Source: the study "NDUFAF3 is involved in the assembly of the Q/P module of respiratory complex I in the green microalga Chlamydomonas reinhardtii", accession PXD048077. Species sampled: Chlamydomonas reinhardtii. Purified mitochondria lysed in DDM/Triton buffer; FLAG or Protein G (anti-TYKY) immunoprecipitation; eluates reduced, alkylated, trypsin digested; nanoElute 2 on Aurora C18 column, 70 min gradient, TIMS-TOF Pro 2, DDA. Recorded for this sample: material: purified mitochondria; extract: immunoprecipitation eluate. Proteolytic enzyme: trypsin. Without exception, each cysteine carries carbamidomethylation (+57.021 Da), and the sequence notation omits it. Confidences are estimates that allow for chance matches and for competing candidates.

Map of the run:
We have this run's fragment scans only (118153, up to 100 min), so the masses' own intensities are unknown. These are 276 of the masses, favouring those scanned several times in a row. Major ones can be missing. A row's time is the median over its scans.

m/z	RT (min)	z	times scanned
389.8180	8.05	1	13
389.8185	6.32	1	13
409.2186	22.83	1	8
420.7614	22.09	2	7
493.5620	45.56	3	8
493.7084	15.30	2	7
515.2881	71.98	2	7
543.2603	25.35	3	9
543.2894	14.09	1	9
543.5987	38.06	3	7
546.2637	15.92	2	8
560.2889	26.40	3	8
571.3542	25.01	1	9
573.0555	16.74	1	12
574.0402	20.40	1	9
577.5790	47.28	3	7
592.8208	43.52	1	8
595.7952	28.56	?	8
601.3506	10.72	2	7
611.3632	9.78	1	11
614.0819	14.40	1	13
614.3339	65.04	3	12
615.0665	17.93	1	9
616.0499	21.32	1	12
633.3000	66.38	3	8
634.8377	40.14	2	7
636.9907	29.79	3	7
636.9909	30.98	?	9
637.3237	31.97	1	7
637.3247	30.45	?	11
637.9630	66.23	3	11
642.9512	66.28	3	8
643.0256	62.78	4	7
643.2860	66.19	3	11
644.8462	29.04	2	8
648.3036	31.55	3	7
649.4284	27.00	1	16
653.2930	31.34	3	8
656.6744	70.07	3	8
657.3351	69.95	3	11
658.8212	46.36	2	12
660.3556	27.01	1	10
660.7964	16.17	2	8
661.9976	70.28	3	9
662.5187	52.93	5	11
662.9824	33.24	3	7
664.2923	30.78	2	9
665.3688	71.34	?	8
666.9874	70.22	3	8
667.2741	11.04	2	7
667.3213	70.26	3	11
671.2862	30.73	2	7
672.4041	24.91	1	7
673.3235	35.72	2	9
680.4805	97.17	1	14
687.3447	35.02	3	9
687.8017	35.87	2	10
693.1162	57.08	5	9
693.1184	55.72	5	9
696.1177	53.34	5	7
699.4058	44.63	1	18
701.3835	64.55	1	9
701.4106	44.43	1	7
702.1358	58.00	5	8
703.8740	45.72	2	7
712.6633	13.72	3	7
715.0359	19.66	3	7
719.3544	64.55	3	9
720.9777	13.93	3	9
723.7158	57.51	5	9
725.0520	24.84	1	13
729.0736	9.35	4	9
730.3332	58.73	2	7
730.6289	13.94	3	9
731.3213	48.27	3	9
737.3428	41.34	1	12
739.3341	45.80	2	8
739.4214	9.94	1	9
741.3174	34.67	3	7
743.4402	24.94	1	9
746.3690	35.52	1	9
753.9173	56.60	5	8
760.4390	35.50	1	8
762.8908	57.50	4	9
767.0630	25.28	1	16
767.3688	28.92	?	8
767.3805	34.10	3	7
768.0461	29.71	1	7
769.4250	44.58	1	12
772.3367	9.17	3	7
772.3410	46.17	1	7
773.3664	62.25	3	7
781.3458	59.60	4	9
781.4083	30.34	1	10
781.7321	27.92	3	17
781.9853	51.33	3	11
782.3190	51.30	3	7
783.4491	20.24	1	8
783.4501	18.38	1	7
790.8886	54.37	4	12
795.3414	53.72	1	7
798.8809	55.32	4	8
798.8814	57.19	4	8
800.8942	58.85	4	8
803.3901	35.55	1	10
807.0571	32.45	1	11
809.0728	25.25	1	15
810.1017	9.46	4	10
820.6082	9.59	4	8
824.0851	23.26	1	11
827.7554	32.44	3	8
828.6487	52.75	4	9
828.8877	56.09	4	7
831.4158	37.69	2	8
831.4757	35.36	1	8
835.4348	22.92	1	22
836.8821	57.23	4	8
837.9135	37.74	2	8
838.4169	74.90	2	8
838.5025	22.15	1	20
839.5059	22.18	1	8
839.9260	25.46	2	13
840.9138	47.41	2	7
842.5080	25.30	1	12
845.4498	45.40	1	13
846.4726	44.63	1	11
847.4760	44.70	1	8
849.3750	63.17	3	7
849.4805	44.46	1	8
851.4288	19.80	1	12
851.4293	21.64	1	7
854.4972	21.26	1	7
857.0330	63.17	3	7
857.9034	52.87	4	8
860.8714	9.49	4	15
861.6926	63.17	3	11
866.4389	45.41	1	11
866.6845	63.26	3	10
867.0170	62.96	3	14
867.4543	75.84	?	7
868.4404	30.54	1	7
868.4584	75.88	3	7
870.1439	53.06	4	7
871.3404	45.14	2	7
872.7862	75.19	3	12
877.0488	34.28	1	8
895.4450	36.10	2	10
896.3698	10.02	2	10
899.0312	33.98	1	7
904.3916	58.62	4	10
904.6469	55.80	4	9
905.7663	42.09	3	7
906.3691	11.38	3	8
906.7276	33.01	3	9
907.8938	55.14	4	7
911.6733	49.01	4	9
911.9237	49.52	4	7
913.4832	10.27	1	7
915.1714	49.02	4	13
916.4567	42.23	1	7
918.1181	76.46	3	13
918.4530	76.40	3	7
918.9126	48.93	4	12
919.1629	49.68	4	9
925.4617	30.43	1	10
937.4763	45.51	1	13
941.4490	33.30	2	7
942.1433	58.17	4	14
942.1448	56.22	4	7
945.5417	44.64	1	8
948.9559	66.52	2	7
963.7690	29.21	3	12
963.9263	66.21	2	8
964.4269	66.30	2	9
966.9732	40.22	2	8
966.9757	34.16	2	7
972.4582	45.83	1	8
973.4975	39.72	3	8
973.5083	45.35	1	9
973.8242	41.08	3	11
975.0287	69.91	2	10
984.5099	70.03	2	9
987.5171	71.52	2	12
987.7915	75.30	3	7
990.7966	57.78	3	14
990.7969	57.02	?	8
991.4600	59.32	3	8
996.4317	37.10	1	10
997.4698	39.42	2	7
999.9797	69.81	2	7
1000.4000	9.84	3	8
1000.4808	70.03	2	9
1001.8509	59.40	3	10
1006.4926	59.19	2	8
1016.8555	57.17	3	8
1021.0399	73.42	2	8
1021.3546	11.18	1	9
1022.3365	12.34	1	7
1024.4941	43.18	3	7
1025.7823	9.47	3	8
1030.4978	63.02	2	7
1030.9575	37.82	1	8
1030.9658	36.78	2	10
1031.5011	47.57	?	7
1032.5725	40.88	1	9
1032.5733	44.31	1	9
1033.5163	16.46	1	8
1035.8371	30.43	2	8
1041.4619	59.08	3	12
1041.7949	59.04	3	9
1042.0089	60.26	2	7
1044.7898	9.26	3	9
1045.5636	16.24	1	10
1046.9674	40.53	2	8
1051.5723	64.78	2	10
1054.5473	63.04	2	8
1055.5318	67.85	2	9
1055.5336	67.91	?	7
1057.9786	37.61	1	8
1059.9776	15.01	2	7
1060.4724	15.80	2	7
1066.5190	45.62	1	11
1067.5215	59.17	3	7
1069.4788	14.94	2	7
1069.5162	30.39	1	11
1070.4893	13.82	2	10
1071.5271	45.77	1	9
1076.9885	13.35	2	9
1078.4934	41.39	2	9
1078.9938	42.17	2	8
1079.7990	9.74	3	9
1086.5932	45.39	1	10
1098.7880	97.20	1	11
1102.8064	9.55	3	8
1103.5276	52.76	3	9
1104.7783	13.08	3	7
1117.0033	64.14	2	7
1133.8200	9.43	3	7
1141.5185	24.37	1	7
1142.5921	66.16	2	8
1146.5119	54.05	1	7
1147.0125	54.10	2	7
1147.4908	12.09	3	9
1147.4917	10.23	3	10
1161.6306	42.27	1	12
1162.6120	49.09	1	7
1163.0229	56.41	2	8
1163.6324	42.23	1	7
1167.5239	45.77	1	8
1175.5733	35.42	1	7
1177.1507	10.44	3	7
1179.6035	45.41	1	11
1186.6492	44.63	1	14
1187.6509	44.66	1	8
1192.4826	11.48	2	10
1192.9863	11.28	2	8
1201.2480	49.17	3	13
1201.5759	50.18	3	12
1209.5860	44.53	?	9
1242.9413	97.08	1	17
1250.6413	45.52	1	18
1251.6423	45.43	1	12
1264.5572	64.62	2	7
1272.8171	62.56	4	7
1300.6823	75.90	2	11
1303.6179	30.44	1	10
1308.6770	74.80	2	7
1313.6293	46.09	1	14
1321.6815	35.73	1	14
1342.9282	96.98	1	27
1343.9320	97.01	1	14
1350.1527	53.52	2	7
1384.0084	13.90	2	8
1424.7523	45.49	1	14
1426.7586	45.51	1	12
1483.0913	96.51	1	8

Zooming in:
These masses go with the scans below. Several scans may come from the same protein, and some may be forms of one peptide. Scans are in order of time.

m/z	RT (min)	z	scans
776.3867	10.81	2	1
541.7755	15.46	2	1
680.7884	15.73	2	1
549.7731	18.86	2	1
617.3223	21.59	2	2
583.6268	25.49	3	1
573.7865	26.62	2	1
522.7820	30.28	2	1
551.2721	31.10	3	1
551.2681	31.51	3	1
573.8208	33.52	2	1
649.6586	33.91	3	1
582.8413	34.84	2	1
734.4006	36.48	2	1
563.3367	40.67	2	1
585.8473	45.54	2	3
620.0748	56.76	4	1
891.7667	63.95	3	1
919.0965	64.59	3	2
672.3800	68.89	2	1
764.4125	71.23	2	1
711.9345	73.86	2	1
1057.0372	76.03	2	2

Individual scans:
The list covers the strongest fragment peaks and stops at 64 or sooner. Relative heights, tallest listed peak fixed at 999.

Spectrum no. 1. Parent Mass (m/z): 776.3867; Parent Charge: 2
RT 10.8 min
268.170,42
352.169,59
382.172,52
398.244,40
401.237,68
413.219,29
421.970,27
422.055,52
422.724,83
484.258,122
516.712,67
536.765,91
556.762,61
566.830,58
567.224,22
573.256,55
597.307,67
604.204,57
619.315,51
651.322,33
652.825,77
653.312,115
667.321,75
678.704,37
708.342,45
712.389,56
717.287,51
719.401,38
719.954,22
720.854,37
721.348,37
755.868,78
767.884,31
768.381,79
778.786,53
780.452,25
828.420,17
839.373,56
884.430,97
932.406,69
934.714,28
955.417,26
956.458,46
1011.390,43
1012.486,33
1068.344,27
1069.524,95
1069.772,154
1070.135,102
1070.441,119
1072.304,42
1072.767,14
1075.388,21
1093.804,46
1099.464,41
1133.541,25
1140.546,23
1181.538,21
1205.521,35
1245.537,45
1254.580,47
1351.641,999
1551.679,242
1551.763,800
Fragment matches: 884.43 is y11, 1012.49 is y13, 1140.55 is y15, 1254.58 is y17, 1351.64 is y18, 1551.76 is precursor
Match: LSPGGAGGAGAGGGGQPGAR
ID confidence: high
Protein: Patatin (CHLRE_06g262400v5, A0A2K3DMS3)

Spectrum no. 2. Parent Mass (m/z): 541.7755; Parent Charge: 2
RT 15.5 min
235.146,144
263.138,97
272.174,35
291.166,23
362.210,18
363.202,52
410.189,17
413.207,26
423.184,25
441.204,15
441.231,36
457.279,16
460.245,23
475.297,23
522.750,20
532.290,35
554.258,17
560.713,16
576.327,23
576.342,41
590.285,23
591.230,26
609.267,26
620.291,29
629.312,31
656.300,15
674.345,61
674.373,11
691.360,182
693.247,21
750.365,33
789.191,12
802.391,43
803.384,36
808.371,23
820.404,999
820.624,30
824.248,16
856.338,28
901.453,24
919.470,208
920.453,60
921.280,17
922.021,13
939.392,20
Fragment matches: 235.15 is a2, 263.14 is b2, 291.17 is y3, 362.21 is y4, 457.28 is y5-H2O, 460.25 is y9++, 576.34 is y6, 674.35 is y7-NH3, 691.36 is y7, 802.39 is y8-H2O, 803.38 is y8-NH3, 820.40 is y8, 901.45 is y9-H2O, 919.47 is y9
Match: YVEDTLASGK
ID confidence: very high
Protein: Citrate synthase (CHLRE_12g514750v5, A8JHC9)

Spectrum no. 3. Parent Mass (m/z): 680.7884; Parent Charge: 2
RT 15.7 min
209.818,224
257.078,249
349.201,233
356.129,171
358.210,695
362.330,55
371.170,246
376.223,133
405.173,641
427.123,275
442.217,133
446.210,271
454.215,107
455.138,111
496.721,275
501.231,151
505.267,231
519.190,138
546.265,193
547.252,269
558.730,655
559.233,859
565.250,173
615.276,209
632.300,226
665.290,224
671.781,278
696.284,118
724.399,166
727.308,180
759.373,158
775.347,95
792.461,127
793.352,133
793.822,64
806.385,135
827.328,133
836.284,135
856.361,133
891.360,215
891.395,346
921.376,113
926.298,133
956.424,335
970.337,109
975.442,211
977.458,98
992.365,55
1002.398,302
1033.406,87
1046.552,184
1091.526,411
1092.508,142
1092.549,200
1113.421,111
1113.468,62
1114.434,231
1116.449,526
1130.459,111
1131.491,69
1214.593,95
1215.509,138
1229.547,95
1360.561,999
Fragment matches: 358.21 is y3-H2O, 376.22 is y3, 405.17 is b3, 505.27 is y4, 519.19 is int CEQT, 558.73 is y8++, 559.23 is y8++ M+1, 565.25 is int LCYQ, 615.28 is y9++, 665.29 is y5, 671.78 is precursor-H2O++, 696.28 is b5, 775.35 is y6-H2O, 793.35 is y6, 956.42 is y7, 1113.42 is b8, 1116.45 is y8, 1229.55 is y9
Match: MLCYQCEQTK
ID confidence: very high
Protein: Uncharacterized protein (CHLRE_09g393543v5, A8J091)

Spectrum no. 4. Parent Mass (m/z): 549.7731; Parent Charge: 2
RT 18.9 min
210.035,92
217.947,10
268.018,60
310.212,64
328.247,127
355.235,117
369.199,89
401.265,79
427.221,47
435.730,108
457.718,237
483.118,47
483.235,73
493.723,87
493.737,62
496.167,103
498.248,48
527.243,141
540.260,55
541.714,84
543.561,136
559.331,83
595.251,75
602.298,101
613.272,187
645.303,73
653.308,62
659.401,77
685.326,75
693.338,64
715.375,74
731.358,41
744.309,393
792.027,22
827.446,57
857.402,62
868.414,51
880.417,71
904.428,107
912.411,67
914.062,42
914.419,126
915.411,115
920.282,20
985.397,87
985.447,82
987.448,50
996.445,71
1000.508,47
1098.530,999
Fragment matches: 355.24 is b4, 369.20 is y3, 457.72 is y8++, 498.25 is y4, 595.25 is y5-H2O, 613.27 is y5, 744.31 is y6, 857.40 is y7, 914.42 is y8, 985.45 is y9
Match: LAGLMDEHGR
ID confidence: very high
Protein: Calcineurin-like phosphoesterase domain-containing protein (CHLRE_17g718800v5, A0A2K3CQ45)

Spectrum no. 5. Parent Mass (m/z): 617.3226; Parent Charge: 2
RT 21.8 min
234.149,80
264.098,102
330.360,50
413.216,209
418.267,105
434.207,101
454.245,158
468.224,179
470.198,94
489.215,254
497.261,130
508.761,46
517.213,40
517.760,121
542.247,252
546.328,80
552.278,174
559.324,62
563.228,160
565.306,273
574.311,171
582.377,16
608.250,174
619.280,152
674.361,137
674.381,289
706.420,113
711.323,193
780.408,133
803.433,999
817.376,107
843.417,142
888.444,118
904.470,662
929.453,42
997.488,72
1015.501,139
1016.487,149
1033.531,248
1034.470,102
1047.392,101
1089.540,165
Fragment matches: 234.15 is y2, 418.27 is y4, 542.25 is b5-H2O, 546.33 is y5, 674.38 is y7, 803.43 is y8, 904.47 is y9, 929.45 is b9, 1015.50 is y10-H2O, 1016.49 is y10-NH3, 1033.53 is y10
Match: SLETEGAQLASK
ID confidence: very high
Protein: SCP2 domain-containing protein (CHLRE_14g633550v5, A8IUL9)

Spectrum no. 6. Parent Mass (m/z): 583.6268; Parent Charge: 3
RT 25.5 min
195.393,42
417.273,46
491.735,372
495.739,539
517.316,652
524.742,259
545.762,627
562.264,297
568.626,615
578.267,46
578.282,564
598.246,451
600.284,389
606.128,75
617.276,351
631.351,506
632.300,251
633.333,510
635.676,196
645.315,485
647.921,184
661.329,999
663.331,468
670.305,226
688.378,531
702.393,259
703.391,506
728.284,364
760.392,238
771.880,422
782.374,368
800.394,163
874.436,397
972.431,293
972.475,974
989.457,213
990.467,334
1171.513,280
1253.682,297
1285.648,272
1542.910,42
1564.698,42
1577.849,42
Fragment matches: 517.32 is y4, 562.26 is b5, 631.35 is y5, 633.33 is a6, 661.33 is b6, 702.39 is y6, 760.39 is b7, 800.39 is y7-NH3, 874.44 is y8, 972.43 is y9-NH3, 989.46 is y9
Match: DKFGNVVDGDANTIQR
ID confidence: high
Protein: Tim44-like domain-containing protein (CHLRE_16g660800v5, A0A2K3CTI6)

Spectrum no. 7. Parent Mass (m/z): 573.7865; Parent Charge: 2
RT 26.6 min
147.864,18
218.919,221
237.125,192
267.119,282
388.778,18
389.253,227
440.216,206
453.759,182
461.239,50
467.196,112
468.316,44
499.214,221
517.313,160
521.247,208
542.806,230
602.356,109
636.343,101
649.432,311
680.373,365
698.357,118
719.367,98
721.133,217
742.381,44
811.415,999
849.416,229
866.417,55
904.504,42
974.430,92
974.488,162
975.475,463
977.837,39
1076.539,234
Fragment matches: 389.25 is y3, 467.20 is b4, 517.31 is y4, 680.37 is y5, 811.42 is y6, 974.49 is y7
Match: ATYMYQTIR
ID confidence: very high
Protein: Uncharacterized protein (CHLRE_03g145867v5, A0A2K3DVD3)

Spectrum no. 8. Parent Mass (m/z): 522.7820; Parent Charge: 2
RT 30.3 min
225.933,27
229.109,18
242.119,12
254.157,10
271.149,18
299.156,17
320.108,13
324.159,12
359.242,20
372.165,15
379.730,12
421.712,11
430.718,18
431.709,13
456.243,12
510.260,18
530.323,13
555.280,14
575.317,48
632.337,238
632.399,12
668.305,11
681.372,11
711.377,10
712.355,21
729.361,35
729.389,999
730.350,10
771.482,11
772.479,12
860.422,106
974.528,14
Fragment matches: 359.24 is y3, 421.71 is y8-H2O++, 430.72 is y8++, 555.28 is int PGSELA, 575.32 is y5, 632.34 is y6, 668.31 is b7-H2O, 711.38 is y7-H2O, 712.36 is y7-NH3, 729.39 is y7, 860.42 is y8
Match: ALMPGSELAR
ID confidence: very high
Protein: Calcineurin-like phosphoesterase domain-containing protein (CHLRE_17g718800v5, A0A2K3CQ45)

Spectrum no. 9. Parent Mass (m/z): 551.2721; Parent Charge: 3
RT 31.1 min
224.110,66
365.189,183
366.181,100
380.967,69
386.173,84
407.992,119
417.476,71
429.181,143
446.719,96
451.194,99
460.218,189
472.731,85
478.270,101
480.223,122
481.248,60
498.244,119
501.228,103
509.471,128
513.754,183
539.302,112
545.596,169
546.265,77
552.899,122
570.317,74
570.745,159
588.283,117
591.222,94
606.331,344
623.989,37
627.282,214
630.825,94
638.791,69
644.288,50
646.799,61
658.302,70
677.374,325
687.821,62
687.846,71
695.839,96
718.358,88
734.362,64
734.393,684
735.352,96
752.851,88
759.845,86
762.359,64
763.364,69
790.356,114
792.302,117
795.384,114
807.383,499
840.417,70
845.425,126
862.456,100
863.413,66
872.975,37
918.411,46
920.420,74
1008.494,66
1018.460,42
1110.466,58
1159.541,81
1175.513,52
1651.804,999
Fragment matches: 365.19 is y3, 366.18 is int VHE, 451.19 is b7-NH3++, 478.27 is y4, 480.22 is int NVHE, 498.24 is b4, 545.60 is precursor-NH3+++, 606.33 is y5, 627.28 is b5, 677.37 is y6, 695.84 is y12++, 734.39 is y7, 752.85 is y13++, 762.36 is a6, 790.36 is b6, 845.43 is y8-NH3, 862.46 is y8, 918.41 is b7, 1008.49 is y9-NH3, 1651.80 is precursor
Match: FNVHEYQGAQIMSK
ID confidence: very high
Protein: Succinate--CoA ligase [ADP-forming] subunit beta, mitochondrial (CHLRE_17g703700v5, A8IQ05)

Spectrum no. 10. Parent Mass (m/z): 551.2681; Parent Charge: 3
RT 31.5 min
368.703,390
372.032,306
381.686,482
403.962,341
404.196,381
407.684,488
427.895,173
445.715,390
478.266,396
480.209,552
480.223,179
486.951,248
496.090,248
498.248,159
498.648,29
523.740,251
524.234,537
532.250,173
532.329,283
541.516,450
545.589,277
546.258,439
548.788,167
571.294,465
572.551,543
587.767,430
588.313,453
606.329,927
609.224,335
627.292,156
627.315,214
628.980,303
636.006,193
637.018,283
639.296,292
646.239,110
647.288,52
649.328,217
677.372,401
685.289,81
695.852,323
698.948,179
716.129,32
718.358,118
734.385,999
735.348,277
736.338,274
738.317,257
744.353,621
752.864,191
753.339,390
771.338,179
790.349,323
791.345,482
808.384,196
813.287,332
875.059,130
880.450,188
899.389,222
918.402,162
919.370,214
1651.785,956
Same precursor as scan 9 and at about the same time. The peaks in common include that scan's b6, b7, y4, y5, y6, y7, y12++ and y13++.
Fragment matches: 478.27 is y4, 480.22 is int NVHE, 498.25 is b4, 523.74 is b9++, 545.59 is precursor-NH3+++, 587.77 is b10++, 588.31 is y5-H2O, 606.33 is y5, 627.29 is b5, 677.37 is y6, 695.85 is y12++, 734.39 is y7, 744.35 is b13-H2O++, 752.86 is y13++, 753.34 is b13++, 790.35 is b6, 918.40 is b7, 1651.79 is precursor
Match: FNVHEYQGAQIMSK
ID confidence: very high
Protein: Succinate--CoA ligase [ADP-forming] subunit beta, mitochondrial (CHLRE_17g703700v5, A8IQ05)

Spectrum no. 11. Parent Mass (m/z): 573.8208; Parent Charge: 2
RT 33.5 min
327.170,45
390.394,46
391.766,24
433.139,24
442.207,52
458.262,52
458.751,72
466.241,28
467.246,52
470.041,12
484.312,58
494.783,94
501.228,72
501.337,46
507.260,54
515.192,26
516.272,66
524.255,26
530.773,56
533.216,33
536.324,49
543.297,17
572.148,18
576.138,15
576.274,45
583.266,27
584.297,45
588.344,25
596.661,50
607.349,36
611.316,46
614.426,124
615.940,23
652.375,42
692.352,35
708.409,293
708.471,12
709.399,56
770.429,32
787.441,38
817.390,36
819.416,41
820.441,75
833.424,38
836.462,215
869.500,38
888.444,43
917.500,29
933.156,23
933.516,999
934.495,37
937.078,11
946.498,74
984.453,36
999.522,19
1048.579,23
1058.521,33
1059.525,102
Fragment matches: 458.26 is y8-H2O++, 458.75 is y8-NH3++, 536.32 is y4, 607.35 is y5, 611.32 is b6, 708.41 is y6, 836.46 is y7, 933.52 is y8
Match: VNPQTAFLTR
ID confidence: very high
Protein: SCP2 domain-containing protein (CHLRE_14g633550v5, A8IUL9)

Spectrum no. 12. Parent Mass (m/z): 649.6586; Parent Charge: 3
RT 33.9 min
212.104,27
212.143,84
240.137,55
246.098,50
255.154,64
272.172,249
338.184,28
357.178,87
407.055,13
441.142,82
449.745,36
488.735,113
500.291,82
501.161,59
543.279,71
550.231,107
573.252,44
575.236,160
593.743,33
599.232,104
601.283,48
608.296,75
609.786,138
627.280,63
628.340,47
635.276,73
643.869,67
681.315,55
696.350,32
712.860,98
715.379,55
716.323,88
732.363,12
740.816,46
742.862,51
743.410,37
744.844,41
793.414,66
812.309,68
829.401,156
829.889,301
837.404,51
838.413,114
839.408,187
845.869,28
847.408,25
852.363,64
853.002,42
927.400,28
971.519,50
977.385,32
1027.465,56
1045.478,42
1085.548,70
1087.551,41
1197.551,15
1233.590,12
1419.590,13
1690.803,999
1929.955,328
Fragment matches: 240.14 is b2-NH3, 272.17 is y2, 357.18 is int QID, 500.29 is y4, 543.28 is b9-H2O++, 601.28 is y10-NH3++, 608.30 is b10-NH3++, 609.79 is y10++, 628.34 is y5, 715.38 is y6, 829.40 is b14-H2O++, 829.89 is b14-NH3++, 837.40 is y14-NH3++, 838.41 is b14++, 971.52 is b8-NH3, 1085.55 is b9-H2O, 1087.55 is y9, 1690.80 is y14
Match: QKPIFDMKDESQIDPR
ID confidence: high
Protein: Succinate--CoA ligase [ADP-forming] subunit beta, mitochondrial (CHLRE_17g703700v5, A8IQ05)

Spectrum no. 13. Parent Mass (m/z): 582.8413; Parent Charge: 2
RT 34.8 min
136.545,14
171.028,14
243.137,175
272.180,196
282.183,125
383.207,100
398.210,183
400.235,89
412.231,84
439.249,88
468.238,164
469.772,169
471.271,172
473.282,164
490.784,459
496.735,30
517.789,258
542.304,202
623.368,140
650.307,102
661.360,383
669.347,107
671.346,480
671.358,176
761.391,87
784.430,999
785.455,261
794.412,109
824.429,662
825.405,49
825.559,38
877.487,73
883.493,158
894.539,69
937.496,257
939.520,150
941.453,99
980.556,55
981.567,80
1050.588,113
Fragment matches: 282.18 is b3, 383.21 is y3-NH3, 400.24 is y3, 471.27 is y4, 490.78 is y9++, 517.79 is y10-NH3++, 542.30 is y5, 623.37 is b6, 671.35 is y6, 784.43 is y7, 883.49 is y8, 980.56 is y9
Match: LAPVLEAAQPR
ID confidence: very high
Protein: SCP2 domain-containing protein (CHLRE_14g633550v5, A8IUL9)

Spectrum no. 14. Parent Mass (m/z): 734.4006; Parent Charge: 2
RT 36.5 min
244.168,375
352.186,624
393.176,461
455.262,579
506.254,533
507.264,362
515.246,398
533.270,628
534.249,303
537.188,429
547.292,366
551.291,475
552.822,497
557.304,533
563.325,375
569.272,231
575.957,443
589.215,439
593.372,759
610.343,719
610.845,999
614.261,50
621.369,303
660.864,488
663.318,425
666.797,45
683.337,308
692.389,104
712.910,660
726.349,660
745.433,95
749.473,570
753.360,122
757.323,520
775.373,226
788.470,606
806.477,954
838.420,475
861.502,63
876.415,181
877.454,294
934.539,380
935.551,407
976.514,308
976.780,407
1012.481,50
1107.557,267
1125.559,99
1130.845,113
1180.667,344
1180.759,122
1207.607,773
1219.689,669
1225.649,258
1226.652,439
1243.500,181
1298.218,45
Fragment matches: 244.17 is y2, 506.25 is a5, 534.25 is b5, 552.82 is y11++, 593.37 is y5, 610.34 is y12++, 610.85 is y12++ M+1, 660.86 is y13++, 749.47 is y7, 806.48 is y8, 934.54 is y9, 1012.48 is b10, 1107.56 is b11-H2O, 1125.56 is b11, 1207.61 is b12-NH3, 1219.69 is y12
Match: FTN[+0.9840]GLQGGVHIVPK
ID confidence: very high
Protein: Succinate--CoA ligase [ADP-forming] subunit beta, mitochondrial (CHLRE_17g703700v5, A8IQ05)

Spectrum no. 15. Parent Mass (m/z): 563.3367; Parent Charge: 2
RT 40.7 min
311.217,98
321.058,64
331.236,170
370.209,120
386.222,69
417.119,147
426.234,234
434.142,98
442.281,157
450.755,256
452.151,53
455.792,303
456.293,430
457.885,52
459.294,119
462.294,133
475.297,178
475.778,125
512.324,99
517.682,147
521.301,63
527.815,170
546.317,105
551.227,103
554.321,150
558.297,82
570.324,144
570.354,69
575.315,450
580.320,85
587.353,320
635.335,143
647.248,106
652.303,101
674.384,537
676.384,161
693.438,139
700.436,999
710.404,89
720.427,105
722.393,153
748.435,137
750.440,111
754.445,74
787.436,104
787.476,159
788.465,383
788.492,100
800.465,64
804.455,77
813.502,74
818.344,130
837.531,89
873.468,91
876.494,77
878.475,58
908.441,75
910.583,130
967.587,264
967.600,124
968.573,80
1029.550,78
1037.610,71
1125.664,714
Fragment matches: 331.24 is y3, 370.21 is int LQQ, 426.23 is b5, 455.79 is y8++, 459.29 is y4, 521.30 is b6-H2O, 527.82 is y10++, 554.32 is precursor-H2O++, 570.32 is y5-NH3, 587.35 is y5, 700.44 is y6, 910.58 is y8, 967.60 is y9, 1037.61 is y10-NH3, 1125.66 is precursor
Match: ASGPLLQQLAK
ID confidence: very high
Protein: SCP2 domain-containing protein (CHLRE_14g633550v5, A8IUL9)

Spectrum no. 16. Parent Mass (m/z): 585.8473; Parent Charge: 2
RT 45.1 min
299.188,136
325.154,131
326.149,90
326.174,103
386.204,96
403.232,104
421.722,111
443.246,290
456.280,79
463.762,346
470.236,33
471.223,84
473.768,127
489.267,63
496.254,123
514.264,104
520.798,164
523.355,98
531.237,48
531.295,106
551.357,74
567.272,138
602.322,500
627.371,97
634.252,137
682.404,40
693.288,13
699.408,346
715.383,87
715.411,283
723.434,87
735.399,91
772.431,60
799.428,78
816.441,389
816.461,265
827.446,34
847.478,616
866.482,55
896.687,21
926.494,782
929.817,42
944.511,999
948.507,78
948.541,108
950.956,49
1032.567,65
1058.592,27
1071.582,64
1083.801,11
Fragment matches: 386.20 is y3-NH3, 403.23 is y3, 456.28 is b4, 463.76 is y8-H2O++, 514.26 is y4-NH3, 520.80 is y9-NH3++, 531.30 is y4, 551.36 is b5-H2O, 602.32 is y5, 715.41 is y6, 799.43 is y7-NH3, 816.46 is y7, 926.49 is y8-H2O, 944.51 is y8
Match: LIQTLAQDLR
ID confidence: very high
Protein: Tim44-like domain-containing protein (CHLRE_16g660800v5, A0A2K3CTI6)

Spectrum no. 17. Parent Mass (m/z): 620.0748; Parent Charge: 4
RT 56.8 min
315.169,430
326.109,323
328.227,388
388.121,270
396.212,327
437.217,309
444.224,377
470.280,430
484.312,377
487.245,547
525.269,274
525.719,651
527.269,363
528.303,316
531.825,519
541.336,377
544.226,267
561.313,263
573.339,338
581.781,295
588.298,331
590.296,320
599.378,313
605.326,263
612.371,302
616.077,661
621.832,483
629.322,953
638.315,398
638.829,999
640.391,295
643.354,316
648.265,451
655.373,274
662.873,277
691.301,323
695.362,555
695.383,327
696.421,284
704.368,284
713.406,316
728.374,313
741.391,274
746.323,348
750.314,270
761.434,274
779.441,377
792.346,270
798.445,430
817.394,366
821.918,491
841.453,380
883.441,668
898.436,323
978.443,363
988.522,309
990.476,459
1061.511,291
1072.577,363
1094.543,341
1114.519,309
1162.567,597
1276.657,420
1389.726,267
Fragment matches: 315.17 is b3, 541.34 is b5, 581.78 is y11++, 612.37 is b6, 629.32 is y6-H2O, 638.32 is y12++, 713.41 is b7, 988.52 is b10, 990.48 is y9, 1061.51 is y10, 1162.57 is y11
Match: GKEILATSGMTIITADDLDDAAKK
ID confidence: high
Protein: Succinate--CoA ligase [ADP-forming] subunit beta, mitochondrial (CHLRE_17g703700v5, A8IQ05)

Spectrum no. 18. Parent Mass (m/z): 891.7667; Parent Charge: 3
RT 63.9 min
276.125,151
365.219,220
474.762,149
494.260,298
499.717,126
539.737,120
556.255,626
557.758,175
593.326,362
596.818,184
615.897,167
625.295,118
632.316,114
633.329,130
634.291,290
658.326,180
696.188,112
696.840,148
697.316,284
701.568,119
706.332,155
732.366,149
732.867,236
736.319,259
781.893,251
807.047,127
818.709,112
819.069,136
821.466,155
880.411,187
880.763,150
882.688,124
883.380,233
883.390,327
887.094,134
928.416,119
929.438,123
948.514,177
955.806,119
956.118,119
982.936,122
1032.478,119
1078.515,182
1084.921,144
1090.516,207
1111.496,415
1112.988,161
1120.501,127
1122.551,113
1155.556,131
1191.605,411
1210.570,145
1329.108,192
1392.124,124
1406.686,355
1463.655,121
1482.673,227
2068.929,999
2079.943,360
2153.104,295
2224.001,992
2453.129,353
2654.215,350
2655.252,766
Fragment matches: 276.13 is b6++, 365.22 is y3, 474.76 is y8++, 494.26 is y4, 556.26 is b11++, 593.33 is y5, 625.30 is b13-H2O++, 634.29 is b13++, 697.32 is b15-H2O++, 706.33 is b15++, 732.37 is y14++, 732.87 is y14++ M+1, 736.32 is b8, 781.89 is y15++, 883.39 is b9, 948.51 is y8, 982.94 is b20-NH3++, 1032.48 is b21-NH3++, 1090.52 is b22++, 1111.50 is b11, 1191.61 is y10, 1210.57 is b12, 1406.69 is y13, 1482.67 is b16
Match: MHGGAPANFLDVGGSANEQQVVEAFK
ID confidence: high
Protein: Succinate--CoA ligase [ADP-forming] subunit beta, mitochondrial (CHLRE_17g703700v5, A8IQ05)

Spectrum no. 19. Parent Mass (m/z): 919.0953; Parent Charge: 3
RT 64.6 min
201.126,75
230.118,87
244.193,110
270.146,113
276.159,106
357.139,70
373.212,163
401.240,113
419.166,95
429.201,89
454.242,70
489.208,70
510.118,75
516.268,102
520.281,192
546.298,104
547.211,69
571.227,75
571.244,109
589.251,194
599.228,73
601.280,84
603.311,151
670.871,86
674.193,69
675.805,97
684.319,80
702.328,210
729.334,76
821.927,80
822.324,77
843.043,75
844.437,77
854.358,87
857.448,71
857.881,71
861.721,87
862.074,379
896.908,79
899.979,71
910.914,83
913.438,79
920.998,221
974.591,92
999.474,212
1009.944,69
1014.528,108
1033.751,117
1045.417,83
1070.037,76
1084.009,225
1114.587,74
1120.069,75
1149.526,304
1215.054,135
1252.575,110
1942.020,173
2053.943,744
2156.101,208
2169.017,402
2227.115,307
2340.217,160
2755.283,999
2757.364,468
Fragment matches: 230.12 is b3, 276.16 is y2, 373.21 is y3, 429.20 is int EDLA, 520.28 is y4, 571.24 is b6-H2O, 589.25 is b6, 603.31 is y10++, 684.32 is b7-H2O, 702.33 is b7, 913.44 is precursor-NH3+++, 1084.01 is y20++, 1149.53 is y21++, 1215.05 is y22++, 2053.94 is y19, 2755.28 is precursor
Match: TAGPMMIGCSEGGTSIEDLAEKFPEK
ID confidence: high
Protein: Succinate--CoA ligase [ADP-forming] subunit beta, mitochondrial (CHLRE_17g703700v5, A8IQ05)

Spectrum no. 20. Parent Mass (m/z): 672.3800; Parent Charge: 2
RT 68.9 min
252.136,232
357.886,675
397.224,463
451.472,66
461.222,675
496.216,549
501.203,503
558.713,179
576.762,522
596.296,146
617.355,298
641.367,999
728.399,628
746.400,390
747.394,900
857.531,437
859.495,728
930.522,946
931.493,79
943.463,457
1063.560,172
Fragment matches: 617.36 is y5, 728.40 is y6-H2O, 746.40 is y6, 859.50 is y7, 930.52 is y8, 943.46 is b9
Match: ATLQALEDTLLR
ID confidence: high
Protein: Dynein-1-alpha heavy chain, flagellar inner arm I1 complex (DHC1, Q9SMH3)

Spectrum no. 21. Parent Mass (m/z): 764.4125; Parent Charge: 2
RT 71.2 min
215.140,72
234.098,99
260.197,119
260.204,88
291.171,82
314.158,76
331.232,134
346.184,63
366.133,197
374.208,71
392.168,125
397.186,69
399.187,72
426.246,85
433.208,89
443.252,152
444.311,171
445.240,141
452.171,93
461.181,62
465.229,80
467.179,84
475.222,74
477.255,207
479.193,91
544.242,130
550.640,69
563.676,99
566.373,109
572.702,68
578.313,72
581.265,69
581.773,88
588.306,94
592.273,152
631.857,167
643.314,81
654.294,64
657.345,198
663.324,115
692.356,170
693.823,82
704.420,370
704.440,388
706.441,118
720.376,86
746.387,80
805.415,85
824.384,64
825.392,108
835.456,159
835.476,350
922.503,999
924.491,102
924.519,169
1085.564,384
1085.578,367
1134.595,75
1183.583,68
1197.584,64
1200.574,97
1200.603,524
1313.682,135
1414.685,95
Fragment matches: 215.14 is b2, 260.20 is y2, 331.23 is y3, 366.13 is int DYS, 374.21 is int PYL, 443.25 is b4, 444.31 is y4, 479.19 is int YSMP, 588.31 is b5-H2O, 657.35 is y11++, 704.44 is y6, 824.38 is b7, 835.48 is y7, 922.50 is y8, 1085.56 is y9, 1183.58 is y10-NH3, 1197.58 is b10, 1200.60 is y10, 1313.68 is y11
Match: LTLDYSMPYLALK
ID confidence: very high
Protein: Uncharacterized protein (CHLRE_05g241950v5, A8I528)

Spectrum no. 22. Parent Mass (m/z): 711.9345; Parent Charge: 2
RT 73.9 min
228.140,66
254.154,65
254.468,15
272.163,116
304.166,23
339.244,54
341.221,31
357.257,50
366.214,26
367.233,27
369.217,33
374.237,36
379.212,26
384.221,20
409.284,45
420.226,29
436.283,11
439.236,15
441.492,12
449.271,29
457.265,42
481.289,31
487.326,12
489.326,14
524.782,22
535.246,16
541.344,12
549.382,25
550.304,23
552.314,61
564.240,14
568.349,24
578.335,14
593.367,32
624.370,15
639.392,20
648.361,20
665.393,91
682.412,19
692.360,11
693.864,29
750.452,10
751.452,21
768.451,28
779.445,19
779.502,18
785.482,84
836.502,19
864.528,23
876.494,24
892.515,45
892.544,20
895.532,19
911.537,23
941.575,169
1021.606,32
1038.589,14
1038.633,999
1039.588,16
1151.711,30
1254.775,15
Fragment matches: 254.15 is b3-H2O, 272.16 is b3, 367.23 is b4-H2O, 374.24 is y3, 487.33 is y4, 552.31 is int PGVANL, 768.45 is y7-NH3, 785.48 is y7, 941.58 is y9, 1021.61 is y10-NH3, 1038.63 is y10, 1151.71 is y11
Match: LGTIPGVANLLNLK
ID confidence: high
Protein: Tim44-like domain-containing protein (CHLRE_16g660800v5, A0A2K3CTI6)

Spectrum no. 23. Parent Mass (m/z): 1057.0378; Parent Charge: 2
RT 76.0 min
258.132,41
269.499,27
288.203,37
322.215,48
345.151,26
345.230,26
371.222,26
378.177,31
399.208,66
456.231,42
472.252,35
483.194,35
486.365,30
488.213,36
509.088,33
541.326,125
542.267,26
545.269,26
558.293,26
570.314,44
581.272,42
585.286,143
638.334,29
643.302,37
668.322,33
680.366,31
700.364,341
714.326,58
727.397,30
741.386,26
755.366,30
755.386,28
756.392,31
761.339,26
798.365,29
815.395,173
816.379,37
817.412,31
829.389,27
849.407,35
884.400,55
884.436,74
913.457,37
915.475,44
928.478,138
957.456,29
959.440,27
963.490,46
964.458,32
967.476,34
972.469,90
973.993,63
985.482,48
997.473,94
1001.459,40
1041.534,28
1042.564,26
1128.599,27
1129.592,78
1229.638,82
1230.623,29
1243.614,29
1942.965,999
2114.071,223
Fragment matches: 288.20 is y2, 345.23 is y3, 399.21 is int IPGM, 456.23 is b5, 585.29 is int PGMLW, 700.36 is y6, 714.33 is int PGMLWE, 727.40 is a7, 755.39 is b7, 798.37 is y7-NH3, 815.40 is y7, 884.44 is b8, 928.48 is y8, 967.48 is b9-H2O, 985.48 is b9, 1128.60 is y10, 1229.64 is y11, 1942.97 is y17
Match: GIPGMLWETSLLDPEEGIR
ID confidence: very high
Protein: Citrate synthase (CHLRE_12g514750v5, A8JHC9)

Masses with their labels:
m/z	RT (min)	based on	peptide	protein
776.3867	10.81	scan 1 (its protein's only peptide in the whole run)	LSPGGAGGAGAGGGGQPGAR	Patatin (A0A2K3DMS3) (rests on one peptide)
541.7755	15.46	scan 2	YVEDTLASGK	Citrate synthase (A8JHC9)
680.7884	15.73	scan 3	MLCYQCEQTK	Uncharacterized protein (A8J091)
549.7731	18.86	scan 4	LAGLMDEHGR	Calcineurin-like phosphoesterase domain-containing protein (A0A2K3CQ45)
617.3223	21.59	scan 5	SLETEGAQLASK	SCP2 domain-containing protein (A8IUL9)
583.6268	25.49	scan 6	DKFGNVVDGDANTIQR	Tim44-like domain-containing protein (A0A2K3CTI6)
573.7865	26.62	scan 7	ATYMYQTIR	Uncharacterized protein (A0A2K3DVD3)
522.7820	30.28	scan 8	ALMPGSELAR	Calcineurin-like phosphoesterase domain-containing protein (A0A2K3CQ45)
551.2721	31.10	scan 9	FNVHEYQGAQIMSK	Succinate--CoA ligase [ADP-forming] subunit beta, mitochondrial (A8IQ05)
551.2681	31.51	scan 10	FNVHEYQGAQIMSK	Succinate--CoA ligase [ADP-forming] subunit beta, mitochondrial (A8IQ05)
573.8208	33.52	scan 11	VNPQTAFLTR	SCP2 domain-containing protein (A8IUL9)
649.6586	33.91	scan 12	QKPIFDMKDESQIDPR	Succinate--CoA ligase [ADP-forming] subunit beta, mitochondrial (A8IQ05)
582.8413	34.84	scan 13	LAPVLEAAQPR	SCP2 domain-containing protein (A8IUL9)
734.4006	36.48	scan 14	FTN[+0.9840]GLQGGVHIVPK	Succinate--CoA ligase [ADP-forming] subunit beta, mitochondrial (A8IQ05)
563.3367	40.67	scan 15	ASGPLLQQLAK	SCP2 domain-containing protein (A8IUL9)
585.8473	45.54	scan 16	LIQTLAQDLR	Tim44-like domain-containing protein (A0A2K3CTI6)
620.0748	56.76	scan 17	GKEILATSGMTIITADDLDDAAKK	Succinate--CoA ligase [ADP-forming] subunit beta, mitochondrial (A8IQ05)
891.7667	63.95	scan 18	MHGGAPANFLDVGGSANEQQVVEAFK	Succinate--CoA ligase [ADP-forming] subunit beta, mitochondrial (A8IQ05)
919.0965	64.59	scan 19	TAGPMMIGCSEGGTSIEDLAEKFPEK	Succinate--CoA ligase [ADP-forming] subunit beta, mitochondrial (A8IQ05)
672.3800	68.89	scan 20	ATLQALEDTLLR	DHC1
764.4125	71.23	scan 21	LTLDYSMPYLALK	Uncharacterized protein (A8I528)
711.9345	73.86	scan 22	LGTIPGVANLLNLK	Tim44-like domain-containing protein (A0A2K3CTI6)
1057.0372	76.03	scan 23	GIPGMLWETSLLDPEEGIR	Citrate synthase (A8JHC9)

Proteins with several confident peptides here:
- Scans 2 and 23: 2 peptides of Citrate synthase (CHLRE_12g514750v5, A8JHC9). These scans cover residues 78-96 and 334-343 of its 469 residues.
- Scans 4 and 8: 2 peptides of Calcineurin-like phosphoesterase domain-containing protein (CHLRE_17g718800v5, A0A2K3CQ45). These scans cover residues 81-90 and 219-228 of its 406 residues.
- Scans 5, 11, 13 and 15: 4 peptides of SCP2 domain-containing protein (CHLRE_14g633550v5, A8IUL9). These scans cover residues 16-38, 94-103 and 117-127 of its 130 residues.
- Scans 6, 16 and 22: 3 peptides of Tim44-like domain-containing protein (CHLRE_16g660800v5, A0A2K3CTI6). These scans cover residues 127-136, 188-201 and 352-367 of its 407 residues.
- Scans 9, 10, 12, 14, 17, 18 and 19: 6 peptides of Succinate--CoA ligase [ADP-forming] subunit beta, mitochondrial (CHLRE_17g703700v5, A8IQ05). These scans cover residues 29-42, 89-102, 154-179, 261-276, 313-338 and 392-415 of its 421 residues.